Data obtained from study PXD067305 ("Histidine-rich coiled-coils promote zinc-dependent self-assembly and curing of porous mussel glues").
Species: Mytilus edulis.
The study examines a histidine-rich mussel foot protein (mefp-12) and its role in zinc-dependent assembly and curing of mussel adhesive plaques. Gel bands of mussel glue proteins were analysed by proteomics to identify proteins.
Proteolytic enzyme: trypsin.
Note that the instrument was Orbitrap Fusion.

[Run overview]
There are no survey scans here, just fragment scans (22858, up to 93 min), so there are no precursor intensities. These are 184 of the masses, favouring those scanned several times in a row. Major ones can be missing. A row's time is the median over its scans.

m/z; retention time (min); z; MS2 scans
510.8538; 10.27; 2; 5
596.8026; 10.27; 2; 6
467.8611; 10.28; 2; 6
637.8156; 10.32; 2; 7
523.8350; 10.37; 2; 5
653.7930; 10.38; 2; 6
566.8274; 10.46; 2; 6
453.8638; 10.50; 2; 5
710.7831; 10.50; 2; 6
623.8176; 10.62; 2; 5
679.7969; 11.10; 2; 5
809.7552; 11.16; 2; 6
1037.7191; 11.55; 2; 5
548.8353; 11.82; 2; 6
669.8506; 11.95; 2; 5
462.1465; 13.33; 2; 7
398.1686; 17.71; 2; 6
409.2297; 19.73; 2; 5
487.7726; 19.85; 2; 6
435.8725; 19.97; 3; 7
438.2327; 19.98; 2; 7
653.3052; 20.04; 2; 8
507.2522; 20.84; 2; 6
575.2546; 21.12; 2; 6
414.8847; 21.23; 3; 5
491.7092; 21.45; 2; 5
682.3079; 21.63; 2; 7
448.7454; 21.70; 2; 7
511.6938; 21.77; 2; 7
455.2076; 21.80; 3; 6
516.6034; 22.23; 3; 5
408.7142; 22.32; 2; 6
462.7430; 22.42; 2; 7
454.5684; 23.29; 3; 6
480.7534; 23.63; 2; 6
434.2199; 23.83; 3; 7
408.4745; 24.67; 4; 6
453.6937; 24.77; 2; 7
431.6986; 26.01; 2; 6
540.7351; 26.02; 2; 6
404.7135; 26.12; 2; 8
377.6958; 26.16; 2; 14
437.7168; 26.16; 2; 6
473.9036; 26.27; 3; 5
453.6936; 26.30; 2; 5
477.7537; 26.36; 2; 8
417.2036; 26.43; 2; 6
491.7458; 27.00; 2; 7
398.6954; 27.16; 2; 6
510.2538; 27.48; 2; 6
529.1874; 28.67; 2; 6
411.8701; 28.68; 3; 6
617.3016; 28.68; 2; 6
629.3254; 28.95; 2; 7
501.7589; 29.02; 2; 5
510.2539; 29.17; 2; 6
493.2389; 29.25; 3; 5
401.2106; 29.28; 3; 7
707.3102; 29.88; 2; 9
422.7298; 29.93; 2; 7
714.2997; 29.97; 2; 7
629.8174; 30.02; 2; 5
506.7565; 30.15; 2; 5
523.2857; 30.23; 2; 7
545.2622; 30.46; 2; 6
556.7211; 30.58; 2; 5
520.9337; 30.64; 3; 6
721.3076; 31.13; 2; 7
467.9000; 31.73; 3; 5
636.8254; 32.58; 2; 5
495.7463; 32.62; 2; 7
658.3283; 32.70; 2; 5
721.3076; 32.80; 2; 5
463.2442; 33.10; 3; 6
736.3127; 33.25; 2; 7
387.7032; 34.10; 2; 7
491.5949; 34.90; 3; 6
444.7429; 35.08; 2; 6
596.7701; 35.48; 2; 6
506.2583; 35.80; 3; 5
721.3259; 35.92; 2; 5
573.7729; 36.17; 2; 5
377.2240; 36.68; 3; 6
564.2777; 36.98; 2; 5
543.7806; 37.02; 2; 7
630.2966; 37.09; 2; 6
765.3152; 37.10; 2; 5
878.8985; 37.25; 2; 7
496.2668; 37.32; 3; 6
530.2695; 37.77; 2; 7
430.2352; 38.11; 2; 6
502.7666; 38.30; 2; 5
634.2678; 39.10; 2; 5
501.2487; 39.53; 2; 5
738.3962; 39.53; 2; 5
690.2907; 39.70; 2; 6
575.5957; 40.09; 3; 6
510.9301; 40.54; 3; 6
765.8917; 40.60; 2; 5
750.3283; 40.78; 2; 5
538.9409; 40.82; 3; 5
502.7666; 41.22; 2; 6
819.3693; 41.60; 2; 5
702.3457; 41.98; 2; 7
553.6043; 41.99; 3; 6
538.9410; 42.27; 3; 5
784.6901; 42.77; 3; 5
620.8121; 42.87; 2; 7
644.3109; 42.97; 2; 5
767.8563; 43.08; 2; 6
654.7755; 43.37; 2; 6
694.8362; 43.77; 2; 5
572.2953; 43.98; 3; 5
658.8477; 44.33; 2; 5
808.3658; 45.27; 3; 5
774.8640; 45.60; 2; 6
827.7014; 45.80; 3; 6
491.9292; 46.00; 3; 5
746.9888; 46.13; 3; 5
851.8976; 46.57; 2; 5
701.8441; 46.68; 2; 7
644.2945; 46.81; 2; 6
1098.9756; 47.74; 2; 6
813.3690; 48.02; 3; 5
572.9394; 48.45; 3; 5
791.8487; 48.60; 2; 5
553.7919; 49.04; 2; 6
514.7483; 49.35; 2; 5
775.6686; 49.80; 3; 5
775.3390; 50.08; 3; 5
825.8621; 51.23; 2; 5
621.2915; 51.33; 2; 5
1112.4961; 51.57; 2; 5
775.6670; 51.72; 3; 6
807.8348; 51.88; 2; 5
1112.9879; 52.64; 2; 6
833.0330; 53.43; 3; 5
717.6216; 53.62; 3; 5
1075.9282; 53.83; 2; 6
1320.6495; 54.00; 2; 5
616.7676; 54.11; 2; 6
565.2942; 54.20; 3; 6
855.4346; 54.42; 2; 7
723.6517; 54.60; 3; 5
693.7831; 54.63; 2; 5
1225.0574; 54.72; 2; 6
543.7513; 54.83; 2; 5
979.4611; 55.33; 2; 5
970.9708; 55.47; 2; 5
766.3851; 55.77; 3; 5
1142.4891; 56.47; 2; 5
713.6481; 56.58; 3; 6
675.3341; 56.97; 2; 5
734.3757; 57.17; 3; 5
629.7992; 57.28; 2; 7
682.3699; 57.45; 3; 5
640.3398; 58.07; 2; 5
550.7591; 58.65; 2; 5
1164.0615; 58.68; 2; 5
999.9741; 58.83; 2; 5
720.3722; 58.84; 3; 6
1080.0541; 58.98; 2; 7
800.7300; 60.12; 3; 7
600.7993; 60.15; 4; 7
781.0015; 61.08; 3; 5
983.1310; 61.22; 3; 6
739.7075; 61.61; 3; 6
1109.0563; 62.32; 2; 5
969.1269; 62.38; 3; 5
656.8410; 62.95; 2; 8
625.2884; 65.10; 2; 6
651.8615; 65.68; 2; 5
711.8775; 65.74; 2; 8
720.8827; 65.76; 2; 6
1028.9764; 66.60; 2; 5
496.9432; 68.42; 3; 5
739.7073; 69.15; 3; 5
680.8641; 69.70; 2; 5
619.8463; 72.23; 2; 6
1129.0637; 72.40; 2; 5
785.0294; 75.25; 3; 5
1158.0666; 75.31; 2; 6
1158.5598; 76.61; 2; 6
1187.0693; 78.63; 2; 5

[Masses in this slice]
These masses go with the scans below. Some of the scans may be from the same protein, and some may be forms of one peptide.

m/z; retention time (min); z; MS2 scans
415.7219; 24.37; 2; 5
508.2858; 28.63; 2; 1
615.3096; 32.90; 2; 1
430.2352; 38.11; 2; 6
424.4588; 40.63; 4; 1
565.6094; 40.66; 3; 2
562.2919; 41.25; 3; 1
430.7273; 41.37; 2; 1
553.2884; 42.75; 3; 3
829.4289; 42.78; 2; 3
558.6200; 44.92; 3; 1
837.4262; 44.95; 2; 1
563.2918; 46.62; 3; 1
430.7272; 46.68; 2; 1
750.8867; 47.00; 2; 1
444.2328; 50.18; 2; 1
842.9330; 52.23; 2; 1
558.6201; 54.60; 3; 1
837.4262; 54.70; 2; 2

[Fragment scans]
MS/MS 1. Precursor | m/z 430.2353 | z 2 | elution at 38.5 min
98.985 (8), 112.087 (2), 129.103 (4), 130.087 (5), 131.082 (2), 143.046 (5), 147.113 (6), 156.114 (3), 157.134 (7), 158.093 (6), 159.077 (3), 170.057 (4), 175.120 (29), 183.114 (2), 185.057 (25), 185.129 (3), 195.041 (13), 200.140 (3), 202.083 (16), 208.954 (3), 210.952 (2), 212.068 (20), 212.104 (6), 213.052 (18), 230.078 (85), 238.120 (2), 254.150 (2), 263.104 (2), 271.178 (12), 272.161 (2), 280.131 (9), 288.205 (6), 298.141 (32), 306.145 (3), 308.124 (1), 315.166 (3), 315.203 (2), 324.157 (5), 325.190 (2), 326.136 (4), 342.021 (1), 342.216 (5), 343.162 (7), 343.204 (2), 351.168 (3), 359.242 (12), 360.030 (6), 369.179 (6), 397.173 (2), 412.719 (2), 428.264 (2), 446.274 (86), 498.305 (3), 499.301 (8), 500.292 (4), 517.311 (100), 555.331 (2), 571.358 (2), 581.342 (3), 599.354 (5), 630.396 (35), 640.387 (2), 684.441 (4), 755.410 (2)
Peak identities:
112.087  Imm-R-17
131.082  internal AS-28
157.134  internal LA-28
158.093  y1-17
159.077  internal AS
175.120  y1
185.129  internal LA
202.083  a2
212.068  b2-18
213.052  b2-17
230.078  b2
254.150  internal LAS-18
271.178  y2-17
272.161  internal LAS
288.205  y2
315.166  a3
326.136  b3-17
342.216  y3-17
343.162  b3
359.242  y3
397.173  b4-17
428.264  y4-18
446.274  y4
499.301  y5-18
517.311  y5
630.396  y6
Call: DNLASALR
How sure: 0.99

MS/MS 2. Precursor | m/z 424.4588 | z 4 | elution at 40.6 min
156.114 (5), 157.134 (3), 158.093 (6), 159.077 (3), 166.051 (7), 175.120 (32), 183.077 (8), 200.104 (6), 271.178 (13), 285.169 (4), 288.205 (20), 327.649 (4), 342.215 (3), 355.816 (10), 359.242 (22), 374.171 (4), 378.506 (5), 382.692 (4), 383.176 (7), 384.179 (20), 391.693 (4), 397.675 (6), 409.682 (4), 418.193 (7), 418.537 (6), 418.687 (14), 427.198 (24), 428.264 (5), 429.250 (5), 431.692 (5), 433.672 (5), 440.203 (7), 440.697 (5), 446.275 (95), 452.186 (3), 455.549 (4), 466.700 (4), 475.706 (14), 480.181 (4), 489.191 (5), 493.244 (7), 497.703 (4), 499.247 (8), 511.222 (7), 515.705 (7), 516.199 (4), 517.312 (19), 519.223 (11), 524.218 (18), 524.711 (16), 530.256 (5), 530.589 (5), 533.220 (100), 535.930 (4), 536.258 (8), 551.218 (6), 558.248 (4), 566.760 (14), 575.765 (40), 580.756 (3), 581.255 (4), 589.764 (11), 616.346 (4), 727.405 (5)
Compared with scan 1, this peptide measures about 835.35 Da heavier. The peaks in common include that scan's y1, y2, y3, y4 and y5.
Peak identities:
158.093  y1-17
159.077  internal AS
175.120  y1
183.077  b2-17
200.104  b2
271.178  y2-17
288.205  y2
342.215  y3-17
359.242  y3
409.682  b7-18(2+)
418.687  b7(2+)
428.264  y4-18
429.250  y4-17
446.275  y4
452.186  a4
480.181  b4
499.247  y13(3+)
517.312  y5
524.218  b9-18(2+)
524.711  b9-17(2+)
533.220  b9(2+)
551.218  b5
580.756  b10-18(2+)
581.255  b10-17(2+)
589.764  b10(2+)
Call: AQLEAERDNLASALR with a calcium ion in place of two protons (+37.947 Da); the site is not settled
How sure: 0.90

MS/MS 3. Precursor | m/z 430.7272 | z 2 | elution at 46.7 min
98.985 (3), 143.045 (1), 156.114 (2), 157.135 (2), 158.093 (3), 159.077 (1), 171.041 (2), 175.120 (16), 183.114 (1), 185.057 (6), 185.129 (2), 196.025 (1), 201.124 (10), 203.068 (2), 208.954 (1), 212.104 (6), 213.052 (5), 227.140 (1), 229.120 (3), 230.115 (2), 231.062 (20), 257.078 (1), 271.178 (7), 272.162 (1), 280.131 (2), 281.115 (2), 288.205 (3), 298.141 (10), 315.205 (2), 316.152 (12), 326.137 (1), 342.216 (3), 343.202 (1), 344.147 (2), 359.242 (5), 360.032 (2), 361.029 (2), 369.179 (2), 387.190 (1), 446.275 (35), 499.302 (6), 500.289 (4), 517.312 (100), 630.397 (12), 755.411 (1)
Compared with scan 1, the neutral mass is about 0.98 Da heavier. Shared peaks include scan 1's y1, y2, y3, y4, y5 and y6. Shifted by that mass: scan 1's b2 to 231.062, b3 to 344.147.
Peak identities:
157.135  internal LA-28
158.093  y1-17
159.077  internal AS
175.120  y1
185.129  internal LA
201.124  internal N(+0.98)L-28
203.068  a2
212.104  internal ASA-18
213.052  b2-18
229.120  internal N(+0.98)L
230.115  internal ASA
231.062  b2
271.178  y2-17
272.162  internal LAS
288.205  y2
316.152  a3
326.137  b3-18
342.216  y3-17
343.202  internal LASA
344.147  b3
359.242  y3
387.190  internal N(+0.98)LAS
446.275  y4
499.302  y5-18
500.289  y5-17
517.312  y5
630.397  y6
Call: DN(+0.98)LASALR
How sure: 0.98

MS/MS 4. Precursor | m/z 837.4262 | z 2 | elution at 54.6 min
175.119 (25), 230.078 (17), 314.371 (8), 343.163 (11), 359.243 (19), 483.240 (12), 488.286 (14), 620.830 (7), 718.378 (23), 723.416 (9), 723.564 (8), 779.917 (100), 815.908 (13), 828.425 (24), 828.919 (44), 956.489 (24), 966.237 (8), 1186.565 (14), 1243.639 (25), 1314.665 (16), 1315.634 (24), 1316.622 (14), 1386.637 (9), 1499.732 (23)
Compared with scan 1, the neutral mass is about 814.38 Da heavier. The peaks in common include scan 1's b2, b3, y1 and y3.
Peak identities:
175.119  y1
230.078  b2
343.163  b3
359.243  y3
488.286  y4
718.378  y6
779.917  y14(2+)
828.425  p-18(2+)
828.919  p-17(2+)
956.489  b9
1186.565  b11
1243.639  y11-17
1314.665  y12-17
1315.634  b12
1386.637  b13
1499.732  b14
Call: DNLASALRDTEEALR
How sure: 0.99

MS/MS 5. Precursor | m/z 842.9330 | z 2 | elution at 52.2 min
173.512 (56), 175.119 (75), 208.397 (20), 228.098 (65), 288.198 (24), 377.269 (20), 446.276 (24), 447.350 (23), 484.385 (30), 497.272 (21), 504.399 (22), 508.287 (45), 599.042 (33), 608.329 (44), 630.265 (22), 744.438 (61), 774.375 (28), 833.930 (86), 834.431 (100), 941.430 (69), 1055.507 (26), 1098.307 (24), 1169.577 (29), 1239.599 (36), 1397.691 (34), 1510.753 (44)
Peak identities:
175.119  y1
228.098  b2
446.276  y4
508.287  y9(2+)
608.329  y11(2+)
744.438  y7
833.930  p-18(2+)
834.431  p-18(2+) M+1
941.430  b8
1239.599  b11
1510.753  b14
Call: (+27.99)-AQLEAERDNLASALR
How sure: 0.60

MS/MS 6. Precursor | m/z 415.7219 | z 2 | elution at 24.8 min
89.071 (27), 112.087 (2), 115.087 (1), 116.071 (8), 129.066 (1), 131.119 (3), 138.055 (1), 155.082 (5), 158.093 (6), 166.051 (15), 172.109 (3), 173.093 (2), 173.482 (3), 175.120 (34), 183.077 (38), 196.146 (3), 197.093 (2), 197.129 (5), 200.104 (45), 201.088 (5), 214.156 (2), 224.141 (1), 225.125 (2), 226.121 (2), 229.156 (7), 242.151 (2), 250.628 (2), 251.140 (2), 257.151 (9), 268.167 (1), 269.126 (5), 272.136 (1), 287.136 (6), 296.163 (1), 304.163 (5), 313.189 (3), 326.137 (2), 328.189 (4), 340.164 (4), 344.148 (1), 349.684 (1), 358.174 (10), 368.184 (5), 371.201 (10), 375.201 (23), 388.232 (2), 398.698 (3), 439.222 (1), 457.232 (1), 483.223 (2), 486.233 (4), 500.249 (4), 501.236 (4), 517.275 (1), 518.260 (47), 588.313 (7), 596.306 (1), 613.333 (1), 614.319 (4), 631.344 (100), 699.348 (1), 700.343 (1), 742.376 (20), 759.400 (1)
Peak identities:
112.087  Imm-R-17
158.093  y1-17
172.109  a2
173.093  internal AE-28
175.120  y1
183.077  b2-17
200.104  b2
201.088  internal AE
214.156  internal QL-28
229.156  internal LE(+14.02)-28
242.151  internal QL
250.628  y4-18(2+)
257.151  internal LE(+14.02)
287.136  y2-17
296.163  b3-17
304.163  y2
313.189  b3
326.137  internal E(+14.02)AE-18
328.189  internal LE(+14.02)A
344.148  internal E(+14.02)AE
358.174  y3-17
371.201  y6-18(2+)
375.201  y3
439.222  b4-17
457.232  internal LE(+14.02)AE
500.249  y4-18
501.236  y4-17
518.260  y4
613.333  y5-18
614.319  y5-17
631.344  y5
742.376  y6-17
759.400  y6
Call: AQLE(+14.02)AER
How sure: 0.90

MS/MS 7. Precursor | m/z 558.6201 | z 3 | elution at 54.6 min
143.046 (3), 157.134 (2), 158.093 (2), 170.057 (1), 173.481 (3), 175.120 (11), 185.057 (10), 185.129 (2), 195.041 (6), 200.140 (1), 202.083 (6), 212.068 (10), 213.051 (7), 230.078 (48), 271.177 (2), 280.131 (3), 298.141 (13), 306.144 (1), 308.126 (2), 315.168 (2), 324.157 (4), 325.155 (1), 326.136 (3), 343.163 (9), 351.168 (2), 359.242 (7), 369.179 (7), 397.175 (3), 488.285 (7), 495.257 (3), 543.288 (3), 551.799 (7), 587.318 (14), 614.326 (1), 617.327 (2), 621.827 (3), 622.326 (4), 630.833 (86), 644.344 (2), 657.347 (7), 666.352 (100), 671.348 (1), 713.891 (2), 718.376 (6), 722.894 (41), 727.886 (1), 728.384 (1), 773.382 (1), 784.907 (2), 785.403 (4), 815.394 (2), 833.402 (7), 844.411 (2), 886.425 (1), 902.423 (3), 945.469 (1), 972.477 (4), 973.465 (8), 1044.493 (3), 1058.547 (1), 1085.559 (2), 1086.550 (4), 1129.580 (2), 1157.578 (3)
The same neutral mass as scan 4, in a different charge state and at about the same time. Shared peaks include that scan's b2, b3, y1, y3, y4 and y6.
Peak identities:
157.134  internal LA-28
158.093  y1-17
175.120  y1
185.129  internal LA
202.083  a2
212.068  b2-18
213.051  b2-17
230.078  b2
271.177  y2-17
315.168  a3
325.155  b3-18
326.136  b3-17
343.163  b3
359.242  y3
397.175  b4-17
488.285  y4
495.257  y8(2+)
543.288  y9-17(2+)
551.799  y9(2+)
587.318  y10(2+)
617.327  y5
621.827  y11-18(2+)
622.326  y11-17(2+)
630.833  y11(2+)
657.347  y12-18(2+)
666.352  y12(2+)
713.891  y13-18(2+)
718.376  y6
722.894  y13(2+)
815.394  y7-18
833.402  y7
972.477  y8-17
1085.559  y9-17
Call: DNLASALRDTEEALR
How sure: 0.99

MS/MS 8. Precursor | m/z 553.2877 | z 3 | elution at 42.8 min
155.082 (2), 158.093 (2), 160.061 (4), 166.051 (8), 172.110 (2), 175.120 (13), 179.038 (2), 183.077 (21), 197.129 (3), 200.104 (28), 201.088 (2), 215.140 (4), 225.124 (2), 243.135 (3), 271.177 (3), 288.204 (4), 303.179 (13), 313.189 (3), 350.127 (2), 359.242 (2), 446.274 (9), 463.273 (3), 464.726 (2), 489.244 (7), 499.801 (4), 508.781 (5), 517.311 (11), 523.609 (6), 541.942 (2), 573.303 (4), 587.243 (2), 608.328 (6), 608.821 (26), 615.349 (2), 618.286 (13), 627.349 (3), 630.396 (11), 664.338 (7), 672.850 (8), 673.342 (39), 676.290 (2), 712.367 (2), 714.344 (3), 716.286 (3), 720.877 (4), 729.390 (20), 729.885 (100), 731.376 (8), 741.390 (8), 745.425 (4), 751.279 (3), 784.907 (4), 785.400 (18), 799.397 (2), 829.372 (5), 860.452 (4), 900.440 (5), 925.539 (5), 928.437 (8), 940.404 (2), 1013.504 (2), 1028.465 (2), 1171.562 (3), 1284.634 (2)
Relative to scan 3, the neutral mass is about 797.40 Da heavier. Shared peaks include scan 3's y1, y2, y3, y4, y5 and y6. Moved by the same mass: scan 3's b2 to 1028.465 (b9 here).
Peak identities:
158.093  y1-17
172.110  a2
175.120  y1
183.077  b2-17
200.104  b2
201.088  internal EA
215.140  internal LE-28
225.124  internal LE-18
243.135  internal LE
271.177  y2-17
288.204  y2
313.189  b3
359.242  y3
446.274  y4
508.781  y9(2+)
517.311  y5
573.303  y10(2+)
608.821  y11(2+)
630.396  y6
664.338  y12-18(2+)
673.342  y12(2+)
720.877  y13-18(2+)
729.885  y13(2+)
745.425  y7
784.907  y14-18(2+)
785.400  y14-17(2+)
860.452  y8
1028.465  b9
Call: AQLEAERDN(+0.98)LASALR
How sure: 0.99

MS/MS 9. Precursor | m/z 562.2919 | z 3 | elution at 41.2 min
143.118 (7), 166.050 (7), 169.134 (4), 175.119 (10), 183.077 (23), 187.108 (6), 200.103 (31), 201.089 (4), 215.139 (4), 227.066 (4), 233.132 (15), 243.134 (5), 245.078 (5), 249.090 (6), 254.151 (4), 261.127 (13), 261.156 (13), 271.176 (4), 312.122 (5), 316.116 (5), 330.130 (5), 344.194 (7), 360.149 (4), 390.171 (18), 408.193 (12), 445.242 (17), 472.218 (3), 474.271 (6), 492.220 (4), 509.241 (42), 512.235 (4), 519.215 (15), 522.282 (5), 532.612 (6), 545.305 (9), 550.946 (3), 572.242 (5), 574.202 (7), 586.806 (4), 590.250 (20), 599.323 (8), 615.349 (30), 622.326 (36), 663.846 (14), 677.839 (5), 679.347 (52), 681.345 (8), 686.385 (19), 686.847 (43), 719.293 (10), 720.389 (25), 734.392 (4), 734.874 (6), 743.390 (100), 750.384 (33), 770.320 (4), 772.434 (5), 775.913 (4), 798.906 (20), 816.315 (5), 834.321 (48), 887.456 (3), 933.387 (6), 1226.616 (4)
Compared with scan 8, this peptide measures about 27.01 Da heavier. Recurring here: scan 8's b2 and y1. Moved by the same mass, divided by the ion's charge: that scan's y7 to 772.434, y8 to 887.456, y9(2+) to 522.282, y10(2+) to 586.806, y11(2+) to 622.326.
Peak identities:
175.119  y1
183.077  b2-17
200.103  b2
271.176  y2-17
312.122  internal EAE-18
330.130  internal EAE
472.218  internal AERD
474.271  y4
522.282  y9(2+)
545.305  y5
586.806  y10(2+)
622.326  y11(2+)
677.839  y12-18(2+)
686.847  y12(2+)
734.392  y13-18(2+)
734.874  y13-17(2+)
743.390  y13(2+)
772.434  y7
798.906  y14-17(2+)
887.456  y8
1226.616  y11-17
Call: AQLEAERDNLAS(+27.99)ALR
How sure: 0.85

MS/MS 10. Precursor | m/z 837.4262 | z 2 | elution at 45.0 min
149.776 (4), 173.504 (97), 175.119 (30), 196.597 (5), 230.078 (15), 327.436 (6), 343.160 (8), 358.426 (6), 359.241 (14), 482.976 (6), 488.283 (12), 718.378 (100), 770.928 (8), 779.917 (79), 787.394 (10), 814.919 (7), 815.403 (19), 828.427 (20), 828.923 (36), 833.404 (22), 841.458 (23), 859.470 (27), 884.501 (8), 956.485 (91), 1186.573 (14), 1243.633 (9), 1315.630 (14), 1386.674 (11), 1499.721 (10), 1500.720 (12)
The same precursor as scan 4, but 10 min earlier. Shared peaks include that scan's b9, b11, b12, y1, y3, y4, y6 and y14(2+).
Peak identities:
175.119  y1
230.078  b2
343.160  b3
359.241  y3
488.283  y4
718.378  y6
779.917  y14(2+)
828.427  p-18(2+)
828.923  p-17(2+)
833.404  y7
841.458  b8
956.485  b9
1186.573  b11
1243.633  y11-17
1315.630  b12
Call: DNLASALRDTEEALR
How sure: 0.99

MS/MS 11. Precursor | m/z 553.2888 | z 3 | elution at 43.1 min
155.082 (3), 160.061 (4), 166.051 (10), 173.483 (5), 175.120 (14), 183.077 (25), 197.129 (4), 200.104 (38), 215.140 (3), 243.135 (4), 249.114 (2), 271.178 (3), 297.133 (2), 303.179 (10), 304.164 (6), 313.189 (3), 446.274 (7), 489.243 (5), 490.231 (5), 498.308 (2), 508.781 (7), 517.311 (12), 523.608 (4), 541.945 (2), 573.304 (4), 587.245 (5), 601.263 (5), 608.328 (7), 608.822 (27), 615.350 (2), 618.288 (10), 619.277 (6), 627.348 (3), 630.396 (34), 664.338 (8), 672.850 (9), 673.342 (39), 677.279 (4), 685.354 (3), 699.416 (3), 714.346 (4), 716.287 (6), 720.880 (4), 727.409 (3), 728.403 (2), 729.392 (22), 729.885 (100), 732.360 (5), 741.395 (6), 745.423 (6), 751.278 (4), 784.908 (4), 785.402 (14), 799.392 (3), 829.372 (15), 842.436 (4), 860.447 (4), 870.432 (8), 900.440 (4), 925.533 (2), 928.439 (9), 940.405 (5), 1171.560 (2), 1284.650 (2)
Same precursor as scan 8 and at about the same time. Recurring here: scan 8's y6, y7, y8, y9(2+), y10(2+), y11(2+), y12(2+) and y13(2+).
Peak identities:
175.120  y1
183.077  b2-17
200.104  b2
215.140  internal LE-28
243.135  internal LE
271.178  y2-17
313.189  b3
446.274  y4
508.781  y9(2+)
517.311  y5
573.304  y10(2+)
608.822  y11(2+)
630.396  y6
664.338  y12-18(2+)
673.342  y12(2+)
720.880  y13-18(2+)
727.409  y7-18
728.403  y7-17
729.885  y13(2+)
745.423  y7
784.908  y14-18(2+)
785.402  y14-17(2+)
842.436  y8-18
860.447  y8
Call: AQLEAERDN(+0.98)LASALR
How sure: 0.99

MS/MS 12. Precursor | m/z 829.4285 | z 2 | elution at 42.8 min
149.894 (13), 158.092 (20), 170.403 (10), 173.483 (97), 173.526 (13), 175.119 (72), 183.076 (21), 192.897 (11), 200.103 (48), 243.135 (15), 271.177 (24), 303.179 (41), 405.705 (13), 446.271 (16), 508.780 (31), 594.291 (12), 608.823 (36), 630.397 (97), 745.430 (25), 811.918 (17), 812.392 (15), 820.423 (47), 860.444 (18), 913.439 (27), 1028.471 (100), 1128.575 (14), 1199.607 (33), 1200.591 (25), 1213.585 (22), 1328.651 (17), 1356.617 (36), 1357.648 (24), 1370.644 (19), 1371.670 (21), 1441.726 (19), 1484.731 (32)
Same neutral mass as scan 8, in a different charge state and at about the same time. Shared peaks include scan 8's b9, y1, y4, y6, y7, y8, y9(2+) and y11(2+).
Peak identities:
158.092  y1-17
175.119  y1
183.076  b2-17
200.103  b2
243.135  internal LE
271.177  y2-17
446.271  y4
508.780  y9(2+)
608.823  y11(2+)
630.397  y6
745.430  y7
820.423  p-18(2+)
860.444  y8
913.439  b8
1028.471  b9
1128.575  y10-17
1199.607  y11-17
1328.651  y12-17
1370.644  b13
1441.726  y13-17
Call: AQLEAERDN(+0.98)LASALR
How sure: 0.99

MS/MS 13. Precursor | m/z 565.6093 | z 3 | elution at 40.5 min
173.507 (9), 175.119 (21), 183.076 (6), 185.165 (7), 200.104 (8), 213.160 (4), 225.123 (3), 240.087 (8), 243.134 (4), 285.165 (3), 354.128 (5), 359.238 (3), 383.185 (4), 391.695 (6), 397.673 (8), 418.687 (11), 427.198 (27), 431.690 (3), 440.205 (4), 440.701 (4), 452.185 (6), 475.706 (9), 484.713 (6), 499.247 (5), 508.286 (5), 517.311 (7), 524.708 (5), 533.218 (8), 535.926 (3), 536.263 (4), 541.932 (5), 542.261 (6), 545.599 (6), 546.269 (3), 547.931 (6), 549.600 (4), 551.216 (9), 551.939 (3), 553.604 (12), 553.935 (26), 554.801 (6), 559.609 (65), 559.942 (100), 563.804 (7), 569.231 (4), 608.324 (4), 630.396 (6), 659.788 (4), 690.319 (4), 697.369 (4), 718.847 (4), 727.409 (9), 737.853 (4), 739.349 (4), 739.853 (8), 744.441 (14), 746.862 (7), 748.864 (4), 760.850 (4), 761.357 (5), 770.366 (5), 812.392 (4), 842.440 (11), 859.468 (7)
The same neutral mass as scan 2, at another charge and at about the same time. The peaks in common include scan 2's b2, b5, b7(2+), b9(2+), y1, y3, y5 and y13(3+).
Peak identities:
175.119  y1
183.076  b2-17
200.104  b2
359.238  y3
418.687  b7(2+)
499.247  y13(3+)
508.286  y9(2+)
517.311  y5
524.708  b9-17(2+)
533.218  b9(2+)
541.932  y14(3+)
551.216  b5
559.609  p-18(3+)
559.942  p-17(3+)
563.804  y10-18(2+)
608.324  y11(2+)
630.396  y6
659.788  b12-18(2+)
727.409  y7-17
739.349  y13-18(2+)
739.853  y13-17(2+)
744.441  y7
760.850  b14(2+)
761.357  b14(2+) M+1
812.392  y14(2+)
842.440  y8-17
859.468  y8
Call: AQLEAERDNLASALR and a calcium ion in place of two protons (+37.947 Da), position not fixed by the fragments
How sure: 0.90

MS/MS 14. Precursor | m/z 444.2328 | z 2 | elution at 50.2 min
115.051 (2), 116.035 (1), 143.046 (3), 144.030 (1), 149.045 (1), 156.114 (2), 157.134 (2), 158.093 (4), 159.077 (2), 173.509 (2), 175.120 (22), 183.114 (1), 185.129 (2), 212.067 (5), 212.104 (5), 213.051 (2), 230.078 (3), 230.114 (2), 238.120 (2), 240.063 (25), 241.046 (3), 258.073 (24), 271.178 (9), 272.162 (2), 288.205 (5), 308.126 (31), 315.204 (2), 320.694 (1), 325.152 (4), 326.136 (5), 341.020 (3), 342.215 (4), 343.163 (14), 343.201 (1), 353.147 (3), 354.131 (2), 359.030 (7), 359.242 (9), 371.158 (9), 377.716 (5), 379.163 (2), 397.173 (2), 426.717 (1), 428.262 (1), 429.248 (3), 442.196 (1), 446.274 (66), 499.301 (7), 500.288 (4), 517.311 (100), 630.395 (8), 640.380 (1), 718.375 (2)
Compared with scan 1, the neutral mass is about 28.00 Da heavier. Recurring here: that scan's y1, y2, y3, y4, y5 and y6. Shifted by that mass: scan 1's b2 to 258.073, b3 to 371.158.
Peak identities:
116.035  a1
144.030  b1
157.134  internal LA-28
158.093  y1-17
159.077  internal AS
175.120  y1
185.129  internal LA
212.104  internal ASA-18
230.078  a2
230.114  internal ASA
240.063  b2-18
241.046  b2-17
258.073  b2
271.178  y2-17
272.162  internal LAS
288.205  y2
342.215  y3-17
343.163  a3
343.201  internal LASA
353.147  b3-18
354.131  b3-17
359.242  y3
371.158  b3
428.262  y4-18
429.248  y4-17
442.196  b4
446.274  y4
499.301  y5-18
500.288  y5-17
517.311  y5
630.395  y6
Call: (+27.99)-DNLASALR
How sure: 0.85

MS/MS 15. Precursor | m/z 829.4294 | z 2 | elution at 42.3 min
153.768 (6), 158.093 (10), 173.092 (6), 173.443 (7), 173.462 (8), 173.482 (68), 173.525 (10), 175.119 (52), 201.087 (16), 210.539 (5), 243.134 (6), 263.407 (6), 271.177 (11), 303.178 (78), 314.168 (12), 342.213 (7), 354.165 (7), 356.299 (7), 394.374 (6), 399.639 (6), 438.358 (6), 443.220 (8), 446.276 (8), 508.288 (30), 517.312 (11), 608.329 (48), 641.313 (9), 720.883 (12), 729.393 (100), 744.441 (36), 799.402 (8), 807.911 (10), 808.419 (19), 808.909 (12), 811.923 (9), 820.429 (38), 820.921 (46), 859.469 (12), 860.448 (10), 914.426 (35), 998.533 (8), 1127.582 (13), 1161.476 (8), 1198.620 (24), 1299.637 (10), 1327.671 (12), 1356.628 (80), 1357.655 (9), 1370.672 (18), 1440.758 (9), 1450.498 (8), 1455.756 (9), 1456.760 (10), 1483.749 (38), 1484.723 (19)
Same neutral mass as scan 11, in a different charge state. A modification may sit on another residue here, which would move the fragments between the two sites. The peaks in common include that scan's y1, y4 and y5.
Peak identities:
158.093  y1-17
173.092  a2
175.119  y1
201.087  b2
243.134  internal Q(+0.98)L
271.177  y2-17
314.168  b3
342.213  y3-17
443.220  b4
446.276  y4
508.288  y9(2+)
517.312  y5
608.329  y11(2+)
641.313  b12-18(2+)
720.883  y13-17(2+)
729.393  y13(2+)
744.441  y7
799.402  b7
820.429  p-18(2+)
820.921  p-17(2+)
859.469  y8
914.426  b8
998.533  y9-17
1127.582  y10-17
1198.620  y11-17
1299.637  b12
1327.671  y12-17
1370.672  b13
1440.758  y13-17
1455.756  a14
1456.760  a14 M+1
1483.749  b14
Call: AQ(+0.98)LEAERDNLASALR
How sure: 0.98

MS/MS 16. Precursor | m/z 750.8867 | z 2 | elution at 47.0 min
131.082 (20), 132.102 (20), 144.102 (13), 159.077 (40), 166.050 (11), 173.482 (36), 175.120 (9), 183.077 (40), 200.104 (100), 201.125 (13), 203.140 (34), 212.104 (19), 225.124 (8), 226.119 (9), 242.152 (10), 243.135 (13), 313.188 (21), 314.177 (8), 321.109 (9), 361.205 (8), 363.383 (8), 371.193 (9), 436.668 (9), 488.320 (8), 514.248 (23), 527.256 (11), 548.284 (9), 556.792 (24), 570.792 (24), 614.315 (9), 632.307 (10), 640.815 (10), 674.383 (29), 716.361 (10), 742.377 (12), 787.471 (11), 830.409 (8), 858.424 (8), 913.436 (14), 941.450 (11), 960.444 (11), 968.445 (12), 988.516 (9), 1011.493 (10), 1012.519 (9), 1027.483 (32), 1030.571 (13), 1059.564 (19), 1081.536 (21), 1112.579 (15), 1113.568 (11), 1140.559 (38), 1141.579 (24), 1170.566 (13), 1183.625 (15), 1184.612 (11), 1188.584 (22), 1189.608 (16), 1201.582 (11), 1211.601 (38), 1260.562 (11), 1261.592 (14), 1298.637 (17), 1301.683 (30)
Against scan 6, this peptide measures about 670.33 Da heavier. Recurring here: that scan's b2 and b3. Shifted by that mass: that scan's y4 to 1188.584 (y11 here), y5 to 1301.683 (y12 here).
Peak identities:
131.082  internal AS-28
132.102  y1
159.077  internal AS
183.077  b2-17
200.104  b2
203.140  y2
225.124  internal LE-18
242.152  internal QL
243.135  internal LE
313.188  b3
361.205  y4
371.193  internal QLE
514.248  b9(2+)
570.792  b10(2+)
640.815  b12-18(2+)
742.377  p-17(2+)
913.436  b8
988.516  y9
1027.483  b9
1059.564  y10
1112.579  a10
1140.559  b10
1170.566  y11-18
1188.584  y11
1211.601  b11
1298.637  b12
1301.683  y12
Call: AQLEAERDNLASAL
How sure: 0.99

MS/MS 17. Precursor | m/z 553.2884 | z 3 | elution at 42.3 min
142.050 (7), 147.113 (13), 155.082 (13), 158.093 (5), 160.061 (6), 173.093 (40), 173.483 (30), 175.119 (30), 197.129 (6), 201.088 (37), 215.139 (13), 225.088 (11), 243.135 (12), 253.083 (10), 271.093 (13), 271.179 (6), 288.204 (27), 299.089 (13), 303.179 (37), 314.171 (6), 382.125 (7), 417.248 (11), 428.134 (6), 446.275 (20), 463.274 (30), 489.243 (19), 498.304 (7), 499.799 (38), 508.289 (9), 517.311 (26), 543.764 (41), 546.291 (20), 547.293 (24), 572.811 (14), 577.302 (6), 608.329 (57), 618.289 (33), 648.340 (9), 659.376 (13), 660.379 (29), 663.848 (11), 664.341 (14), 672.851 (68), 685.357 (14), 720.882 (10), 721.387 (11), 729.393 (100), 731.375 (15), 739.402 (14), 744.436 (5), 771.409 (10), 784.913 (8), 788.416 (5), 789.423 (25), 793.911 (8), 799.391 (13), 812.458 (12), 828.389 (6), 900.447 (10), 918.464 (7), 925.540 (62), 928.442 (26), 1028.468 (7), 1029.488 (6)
Same neutral mass as scan 15, at another charge and at about the same time. Shared peaks include scan 15's b7, y1, y4, y5, y7, y9(2+), y11(2+) and y13(2+).
Peak identities:
158.093  y1-17
173.093  a2
175.119  y1
201.088  b2
215.139  internal Q(+0.98)L-28
243.135  internal Q(+0.98)L
271.179  y2-17
288.204  y2
314.171  b3
446.275  y4
508.289  y9(2+)
517.311  y5
547.293  p-18(3+)
572.811  y10(2+)
608.329  y11(2+)
663.848  y12-18(2+)
664.341  y12-17(2+)
672.851  y12(2+)
720.882  y13-17(2+)
721.387  y13-17(2+) M+1
729.393  y13(2+)
744.436  y7
784.913  y14-18(2+)
793.911  y14(2+)
799.391  b7
1028.468  b9
Call: AQ(+0.98)LEAERDNLASALR
How sure: 0.99

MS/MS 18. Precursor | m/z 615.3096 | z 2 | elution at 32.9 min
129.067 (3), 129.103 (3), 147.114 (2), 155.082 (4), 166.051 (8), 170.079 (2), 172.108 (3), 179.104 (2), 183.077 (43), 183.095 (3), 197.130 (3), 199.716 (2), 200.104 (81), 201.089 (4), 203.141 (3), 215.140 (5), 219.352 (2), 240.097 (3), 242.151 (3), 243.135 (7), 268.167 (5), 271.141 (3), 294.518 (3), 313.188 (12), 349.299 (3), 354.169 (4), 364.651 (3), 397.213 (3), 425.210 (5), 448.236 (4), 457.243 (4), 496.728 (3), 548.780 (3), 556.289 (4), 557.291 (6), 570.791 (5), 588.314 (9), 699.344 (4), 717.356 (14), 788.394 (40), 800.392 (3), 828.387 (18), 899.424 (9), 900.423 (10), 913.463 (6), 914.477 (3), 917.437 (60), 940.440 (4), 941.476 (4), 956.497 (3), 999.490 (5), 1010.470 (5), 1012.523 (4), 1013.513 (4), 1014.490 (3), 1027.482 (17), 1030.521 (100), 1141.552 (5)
Against scan 16, the neutral mass is about 271.15 Da lighter. Recurring here: scan 16's b2, b3, b9 and b10(2+). Shifted by that mass: that scan's y9 to 717.356 (y6 here), y10 to 788.394 (y7 here), y11 to 917.437 (y8 here), y12 to 1030.521 (y9 here).
Peak identities:
172.108  a2
183.077  b2-17
200.104  b2
201.089  internal EA
203.141  y2
215.140  internal LE-28
242.151  internal QL
243.135  internal LE
313.188  b3
425.210  b4-17
570.791  b10(2+)
588.314  y5
699.344  y6-18
717.356  y6
788.394  y7
899.424  y8-18
900.423  y8-18 M+1
917.437  y8
999.490  a9
1027.482  b9
1030.521  y9
1141.552  y10-17
Call: AQLEAERDNLA
How sure: 0.99

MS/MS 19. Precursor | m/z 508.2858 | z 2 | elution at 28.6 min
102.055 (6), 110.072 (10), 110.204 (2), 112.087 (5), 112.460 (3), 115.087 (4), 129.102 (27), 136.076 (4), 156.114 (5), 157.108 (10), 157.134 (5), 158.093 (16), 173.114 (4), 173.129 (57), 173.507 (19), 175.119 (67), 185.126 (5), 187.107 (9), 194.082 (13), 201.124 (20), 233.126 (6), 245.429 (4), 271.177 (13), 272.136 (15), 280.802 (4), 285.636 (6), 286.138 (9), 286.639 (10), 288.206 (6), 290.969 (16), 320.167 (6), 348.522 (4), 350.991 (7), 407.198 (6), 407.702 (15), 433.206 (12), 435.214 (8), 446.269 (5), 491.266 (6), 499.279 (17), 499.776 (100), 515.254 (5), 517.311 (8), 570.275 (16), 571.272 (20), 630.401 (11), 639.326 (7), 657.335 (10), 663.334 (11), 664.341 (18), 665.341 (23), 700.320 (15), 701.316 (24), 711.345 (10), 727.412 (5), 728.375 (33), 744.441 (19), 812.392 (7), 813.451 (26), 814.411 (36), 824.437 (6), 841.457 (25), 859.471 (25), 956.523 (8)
Against scan 1, the neutral mass is about 156.10 Da heavier. The peaks in common include scan 1's y1, y2, y4, y5 and y6.
Peak identities:
112.087  Imm-R-17
157.108  y1-18
158.093  y1-17
175.119  y1
271.177  y2-17
272.136  b2
288.206  y2
320.167  b6-18(2+)
446.269  y4
499.279  p-18(2+)
499.776  p-17(2+)
517.311  y5
630.401  y6
639.326  b6-18
657.335  b6
711.345  b7-17
727.412  y7-17
728.375  b7
744.441  y7
824.437  b8-17
841.457  b8
859.471  y8
Call: RDNLASALR
How sure: 0.99

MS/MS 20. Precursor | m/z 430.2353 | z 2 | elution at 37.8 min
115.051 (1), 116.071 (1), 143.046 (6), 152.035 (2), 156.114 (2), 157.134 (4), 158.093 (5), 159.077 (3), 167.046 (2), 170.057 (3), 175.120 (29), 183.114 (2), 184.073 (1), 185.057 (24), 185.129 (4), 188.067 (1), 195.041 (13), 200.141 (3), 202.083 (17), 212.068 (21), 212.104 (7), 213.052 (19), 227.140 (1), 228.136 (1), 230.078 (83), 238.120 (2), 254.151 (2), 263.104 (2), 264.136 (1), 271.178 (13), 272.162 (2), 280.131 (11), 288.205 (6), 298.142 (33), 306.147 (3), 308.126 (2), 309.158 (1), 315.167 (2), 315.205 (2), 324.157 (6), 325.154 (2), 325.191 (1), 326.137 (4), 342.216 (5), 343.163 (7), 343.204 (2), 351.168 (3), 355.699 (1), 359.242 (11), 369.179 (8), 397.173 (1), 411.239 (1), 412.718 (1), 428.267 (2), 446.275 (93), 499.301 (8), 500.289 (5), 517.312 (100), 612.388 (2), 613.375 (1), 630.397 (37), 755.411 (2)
The same precursor as scan 1. Shared peaks include scan 1's b2, b3, y1, y2, y3, y4, y5 and y6.
Peak identities:
157.134  internal LA-28
158.093  y1-17
159.077  internal AS
175.120  y1
185.129  internal LA
200.141  internal NL-28
202.083  a2
212.068  b2-18
213.052  b2-17
228.136  internal NL
230.078  b2
254.151  internal LAS-18
271.178  y2-17
272.162  internal LAS
288.205  y2
315.167  a3
325.154  b3-18
326.137  b3-17
342.216  y3-17
343.163  b3
359.242  y3
397.173  b4-17
428.267  y4-18
446.275  y4
499.301  y5-18
500.289  y5-17
517.312  y5
612.388  y6-18
613.375  y6-17
630.397  y6
Call: DNLASALR
How sure: 0.99

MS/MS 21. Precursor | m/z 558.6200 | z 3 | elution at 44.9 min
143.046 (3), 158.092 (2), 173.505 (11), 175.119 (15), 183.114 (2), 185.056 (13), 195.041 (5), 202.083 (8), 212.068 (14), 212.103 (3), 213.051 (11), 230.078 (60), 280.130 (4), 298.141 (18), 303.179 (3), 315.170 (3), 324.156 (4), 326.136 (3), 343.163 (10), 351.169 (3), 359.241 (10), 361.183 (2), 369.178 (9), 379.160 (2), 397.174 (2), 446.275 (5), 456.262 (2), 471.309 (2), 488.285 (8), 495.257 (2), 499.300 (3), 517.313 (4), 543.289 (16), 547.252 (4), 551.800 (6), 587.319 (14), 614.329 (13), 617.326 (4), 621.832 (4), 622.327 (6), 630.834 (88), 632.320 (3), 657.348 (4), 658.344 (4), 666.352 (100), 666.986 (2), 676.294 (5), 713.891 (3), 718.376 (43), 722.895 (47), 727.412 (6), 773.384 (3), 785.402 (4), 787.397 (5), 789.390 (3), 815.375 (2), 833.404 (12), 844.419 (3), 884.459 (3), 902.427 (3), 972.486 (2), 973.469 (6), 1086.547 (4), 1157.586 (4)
The same precursor as scan 7, but 10 min earlier. The peaks in common include that scan's y6, y7, y8(2+), y9(2+), y10(2+), y11(2+), y12(2+) and y13(2+).
Peak identities:
158.092  y1-17
175.119  y1
202.083  a2
212.068  b2-18
213.051  b2-17
230.078  b2
315.170  a3
326.136  b3-17
343.163  b3
359.241  y3
397.174  b4-17
456.262  internal ALRD
488.285  y4
495.257  y8(2+)
543.289  y9-17(2+)
551.800  y9(2+)
587.319  y10(2+)
617.326  y5
621.832  y11-18(2+)
630.834  y11(2+)
657.348  y12-18(2+)
666.352  y12(2+)
713.891  y13-18(2+)
718.376  y6
722.895  y13(2+)
833.404  y7
972.486  y8-17
Call: DNLASALRDTEEALR
How sure: 0.99

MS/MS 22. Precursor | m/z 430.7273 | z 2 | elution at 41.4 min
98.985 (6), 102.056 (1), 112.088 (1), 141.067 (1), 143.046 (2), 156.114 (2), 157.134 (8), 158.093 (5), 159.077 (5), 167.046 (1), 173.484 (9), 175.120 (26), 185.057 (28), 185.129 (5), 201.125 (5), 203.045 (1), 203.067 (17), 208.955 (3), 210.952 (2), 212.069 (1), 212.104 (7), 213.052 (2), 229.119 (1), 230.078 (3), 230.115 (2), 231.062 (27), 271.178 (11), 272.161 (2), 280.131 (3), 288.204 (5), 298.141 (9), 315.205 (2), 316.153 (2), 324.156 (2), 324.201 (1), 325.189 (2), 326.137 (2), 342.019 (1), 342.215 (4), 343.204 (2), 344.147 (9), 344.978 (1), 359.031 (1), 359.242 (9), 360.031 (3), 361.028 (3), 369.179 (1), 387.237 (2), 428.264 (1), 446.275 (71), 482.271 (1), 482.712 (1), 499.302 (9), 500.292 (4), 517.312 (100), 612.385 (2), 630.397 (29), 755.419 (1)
Same precursor as scan 3, but 5 min earlier. Shared peaks include scan 3's b2, b3, y1, y2, y3, y4, y5 and y6.
Peak identities:
112.088  Imm-R-17
141.067  internal AS-18
157.134  internal LA-28
158.093  y1-17
159.077  internal AS
175.120  y1
185.129  internal LA
201.125  internal N(+0.98)L-28
203.067  a2
212.104  internal ASA-18
213.052  b2-18
229.119  internal N(+0.98)L
230.115  internal ASA
231.062  b2
271.178  y2-17
272.161  internal LAS
288.204  y2
316.153  a3
326.137  b3-18
342.215  y3-17
344.147  b3
359.242  y3
428.264  y4-18
446.275  y4
499.302  y5-18
517.312  y5
612.385  y6-18
630.397  y6
Call: DN(+0.98)LASALR
How sure: 0.95

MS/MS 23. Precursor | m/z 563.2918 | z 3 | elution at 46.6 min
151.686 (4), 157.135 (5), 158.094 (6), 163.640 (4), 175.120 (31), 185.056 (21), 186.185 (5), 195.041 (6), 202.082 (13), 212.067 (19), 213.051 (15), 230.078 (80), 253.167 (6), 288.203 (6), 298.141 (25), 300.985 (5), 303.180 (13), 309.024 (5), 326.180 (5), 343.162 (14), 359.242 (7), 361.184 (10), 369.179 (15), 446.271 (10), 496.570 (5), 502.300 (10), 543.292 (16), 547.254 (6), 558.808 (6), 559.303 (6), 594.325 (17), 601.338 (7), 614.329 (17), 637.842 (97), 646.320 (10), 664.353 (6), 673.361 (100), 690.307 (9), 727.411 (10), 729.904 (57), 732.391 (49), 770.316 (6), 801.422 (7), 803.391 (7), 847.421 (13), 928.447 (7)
Compared with scan 7, the neutral mass is about 14.02 Da heavier. Shared peaks include that scan's b2, b3, y1 and y3. Shifted by that mass, divided by the ion's charge: scan 7's y4 to 502.300, y6 to 732.391, y7 to 847.421, y9(2+) to 558.808, y10(2+) to 594.325.
Peak identities:
158.094  y1-17
175.120  y1
202.082  a2
212.067  b2-18
213.051  b2-17
230.078  b2
288.203  y2
343.162  b3
359.242  y3
502.300  y4
558.808  y9(2+)
594.325  y10(2+)
637.842  y11(2+)
664.353  y12-18(2+)
673.361  y12(2+)
729.904  y13(2+)
732.391  y6
847.421  y7
Call: DNLASALRDTEE(+14.02)ALR
How sure: 0.85

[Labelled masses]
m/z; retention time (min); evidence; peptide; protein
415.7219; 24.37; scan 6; AQLE(+14.02)AER; Paramyosin (A0A8S3RM96)
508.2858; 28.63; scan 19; RDNLASALR; Paramyosin (A0A8S3RM96)
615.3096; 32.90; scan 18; AQLEAERDNLA; Paramyosin (A0A8S3RM96)
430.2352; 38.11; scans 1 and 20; DNLASALR; Paramyosin (A0A8S3RM96)
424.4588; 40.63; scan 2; AQLEAERDNLASALR with a calcium ion in place of two protons (+37.947 Da) (unlocalised); Paramyosin (A0A8S3RM96)
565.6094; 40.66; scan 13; AQLEAERDNLASALR plus a calcium ion in place of two protons (+37.947 Da), site not determined; Paramyosin (A0A8S3RM96)
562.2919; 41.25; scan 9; AQLEAERDNLAS(+27.99)ALR; Paramyosin (A0A8S3RM96)
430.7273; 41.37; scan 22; DN(+0.98)LASALR; Paramyosin (A0A8S3RM96)
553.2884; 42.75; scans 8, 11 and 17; AQLEAERDN(+0.98)LASALR; Paramyosin (A0A8S3RM96)
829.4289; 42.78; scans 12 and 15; AQLEAERDN(+0.98)LASALR; Paramyosin (A0A8S3RM96)
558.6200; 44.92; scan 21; DNLASALRDTEEALR; Paramyosin (A0A8S3RM96)
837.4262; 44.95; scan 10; DNLASALRDTEEALR; Paramyosin (A0A8S3RM96)
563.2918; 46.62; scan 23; DNLASALRDTEE(+14.02)ALR; Paramyosin (A0A8S3RM96)
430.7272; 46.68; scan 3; DN(+0.98)LASALR; Paramyosin (A0A8S3RM96)
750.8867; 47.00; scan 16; AQLEAERDNLASAL; Paramyosin (A0A8S3RM96)
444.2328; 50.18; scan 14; (+27.99)-DNLASALR; Paramyosin (A0A8S3RM96)
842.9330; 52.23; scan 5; (+27.99)-AQLEAERDNLASALR (uncertain); Paramyosin (A0A8S3RM96), if the peptide is right
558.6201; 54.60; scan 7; DNLASALRDTEEALR; Paramyosin (A0A8S3RM96)
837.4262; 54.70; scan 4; DNLASALRDTEEALR; Paramyosin (A0A8S3RM96)

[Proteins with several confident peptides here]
- Scans 1, 2, 3, 4, 6, 7, 8, 9, 10, 11, 12, 13, 14, 15, 16, 17, 18, 19, 20, 21, 22 and 23: 7 peptides of Paramyosin (MEDL_24660, A0A8S3RM96). These scans cover residues 457-478 of its 869 residues. Scan 5 may belong here too.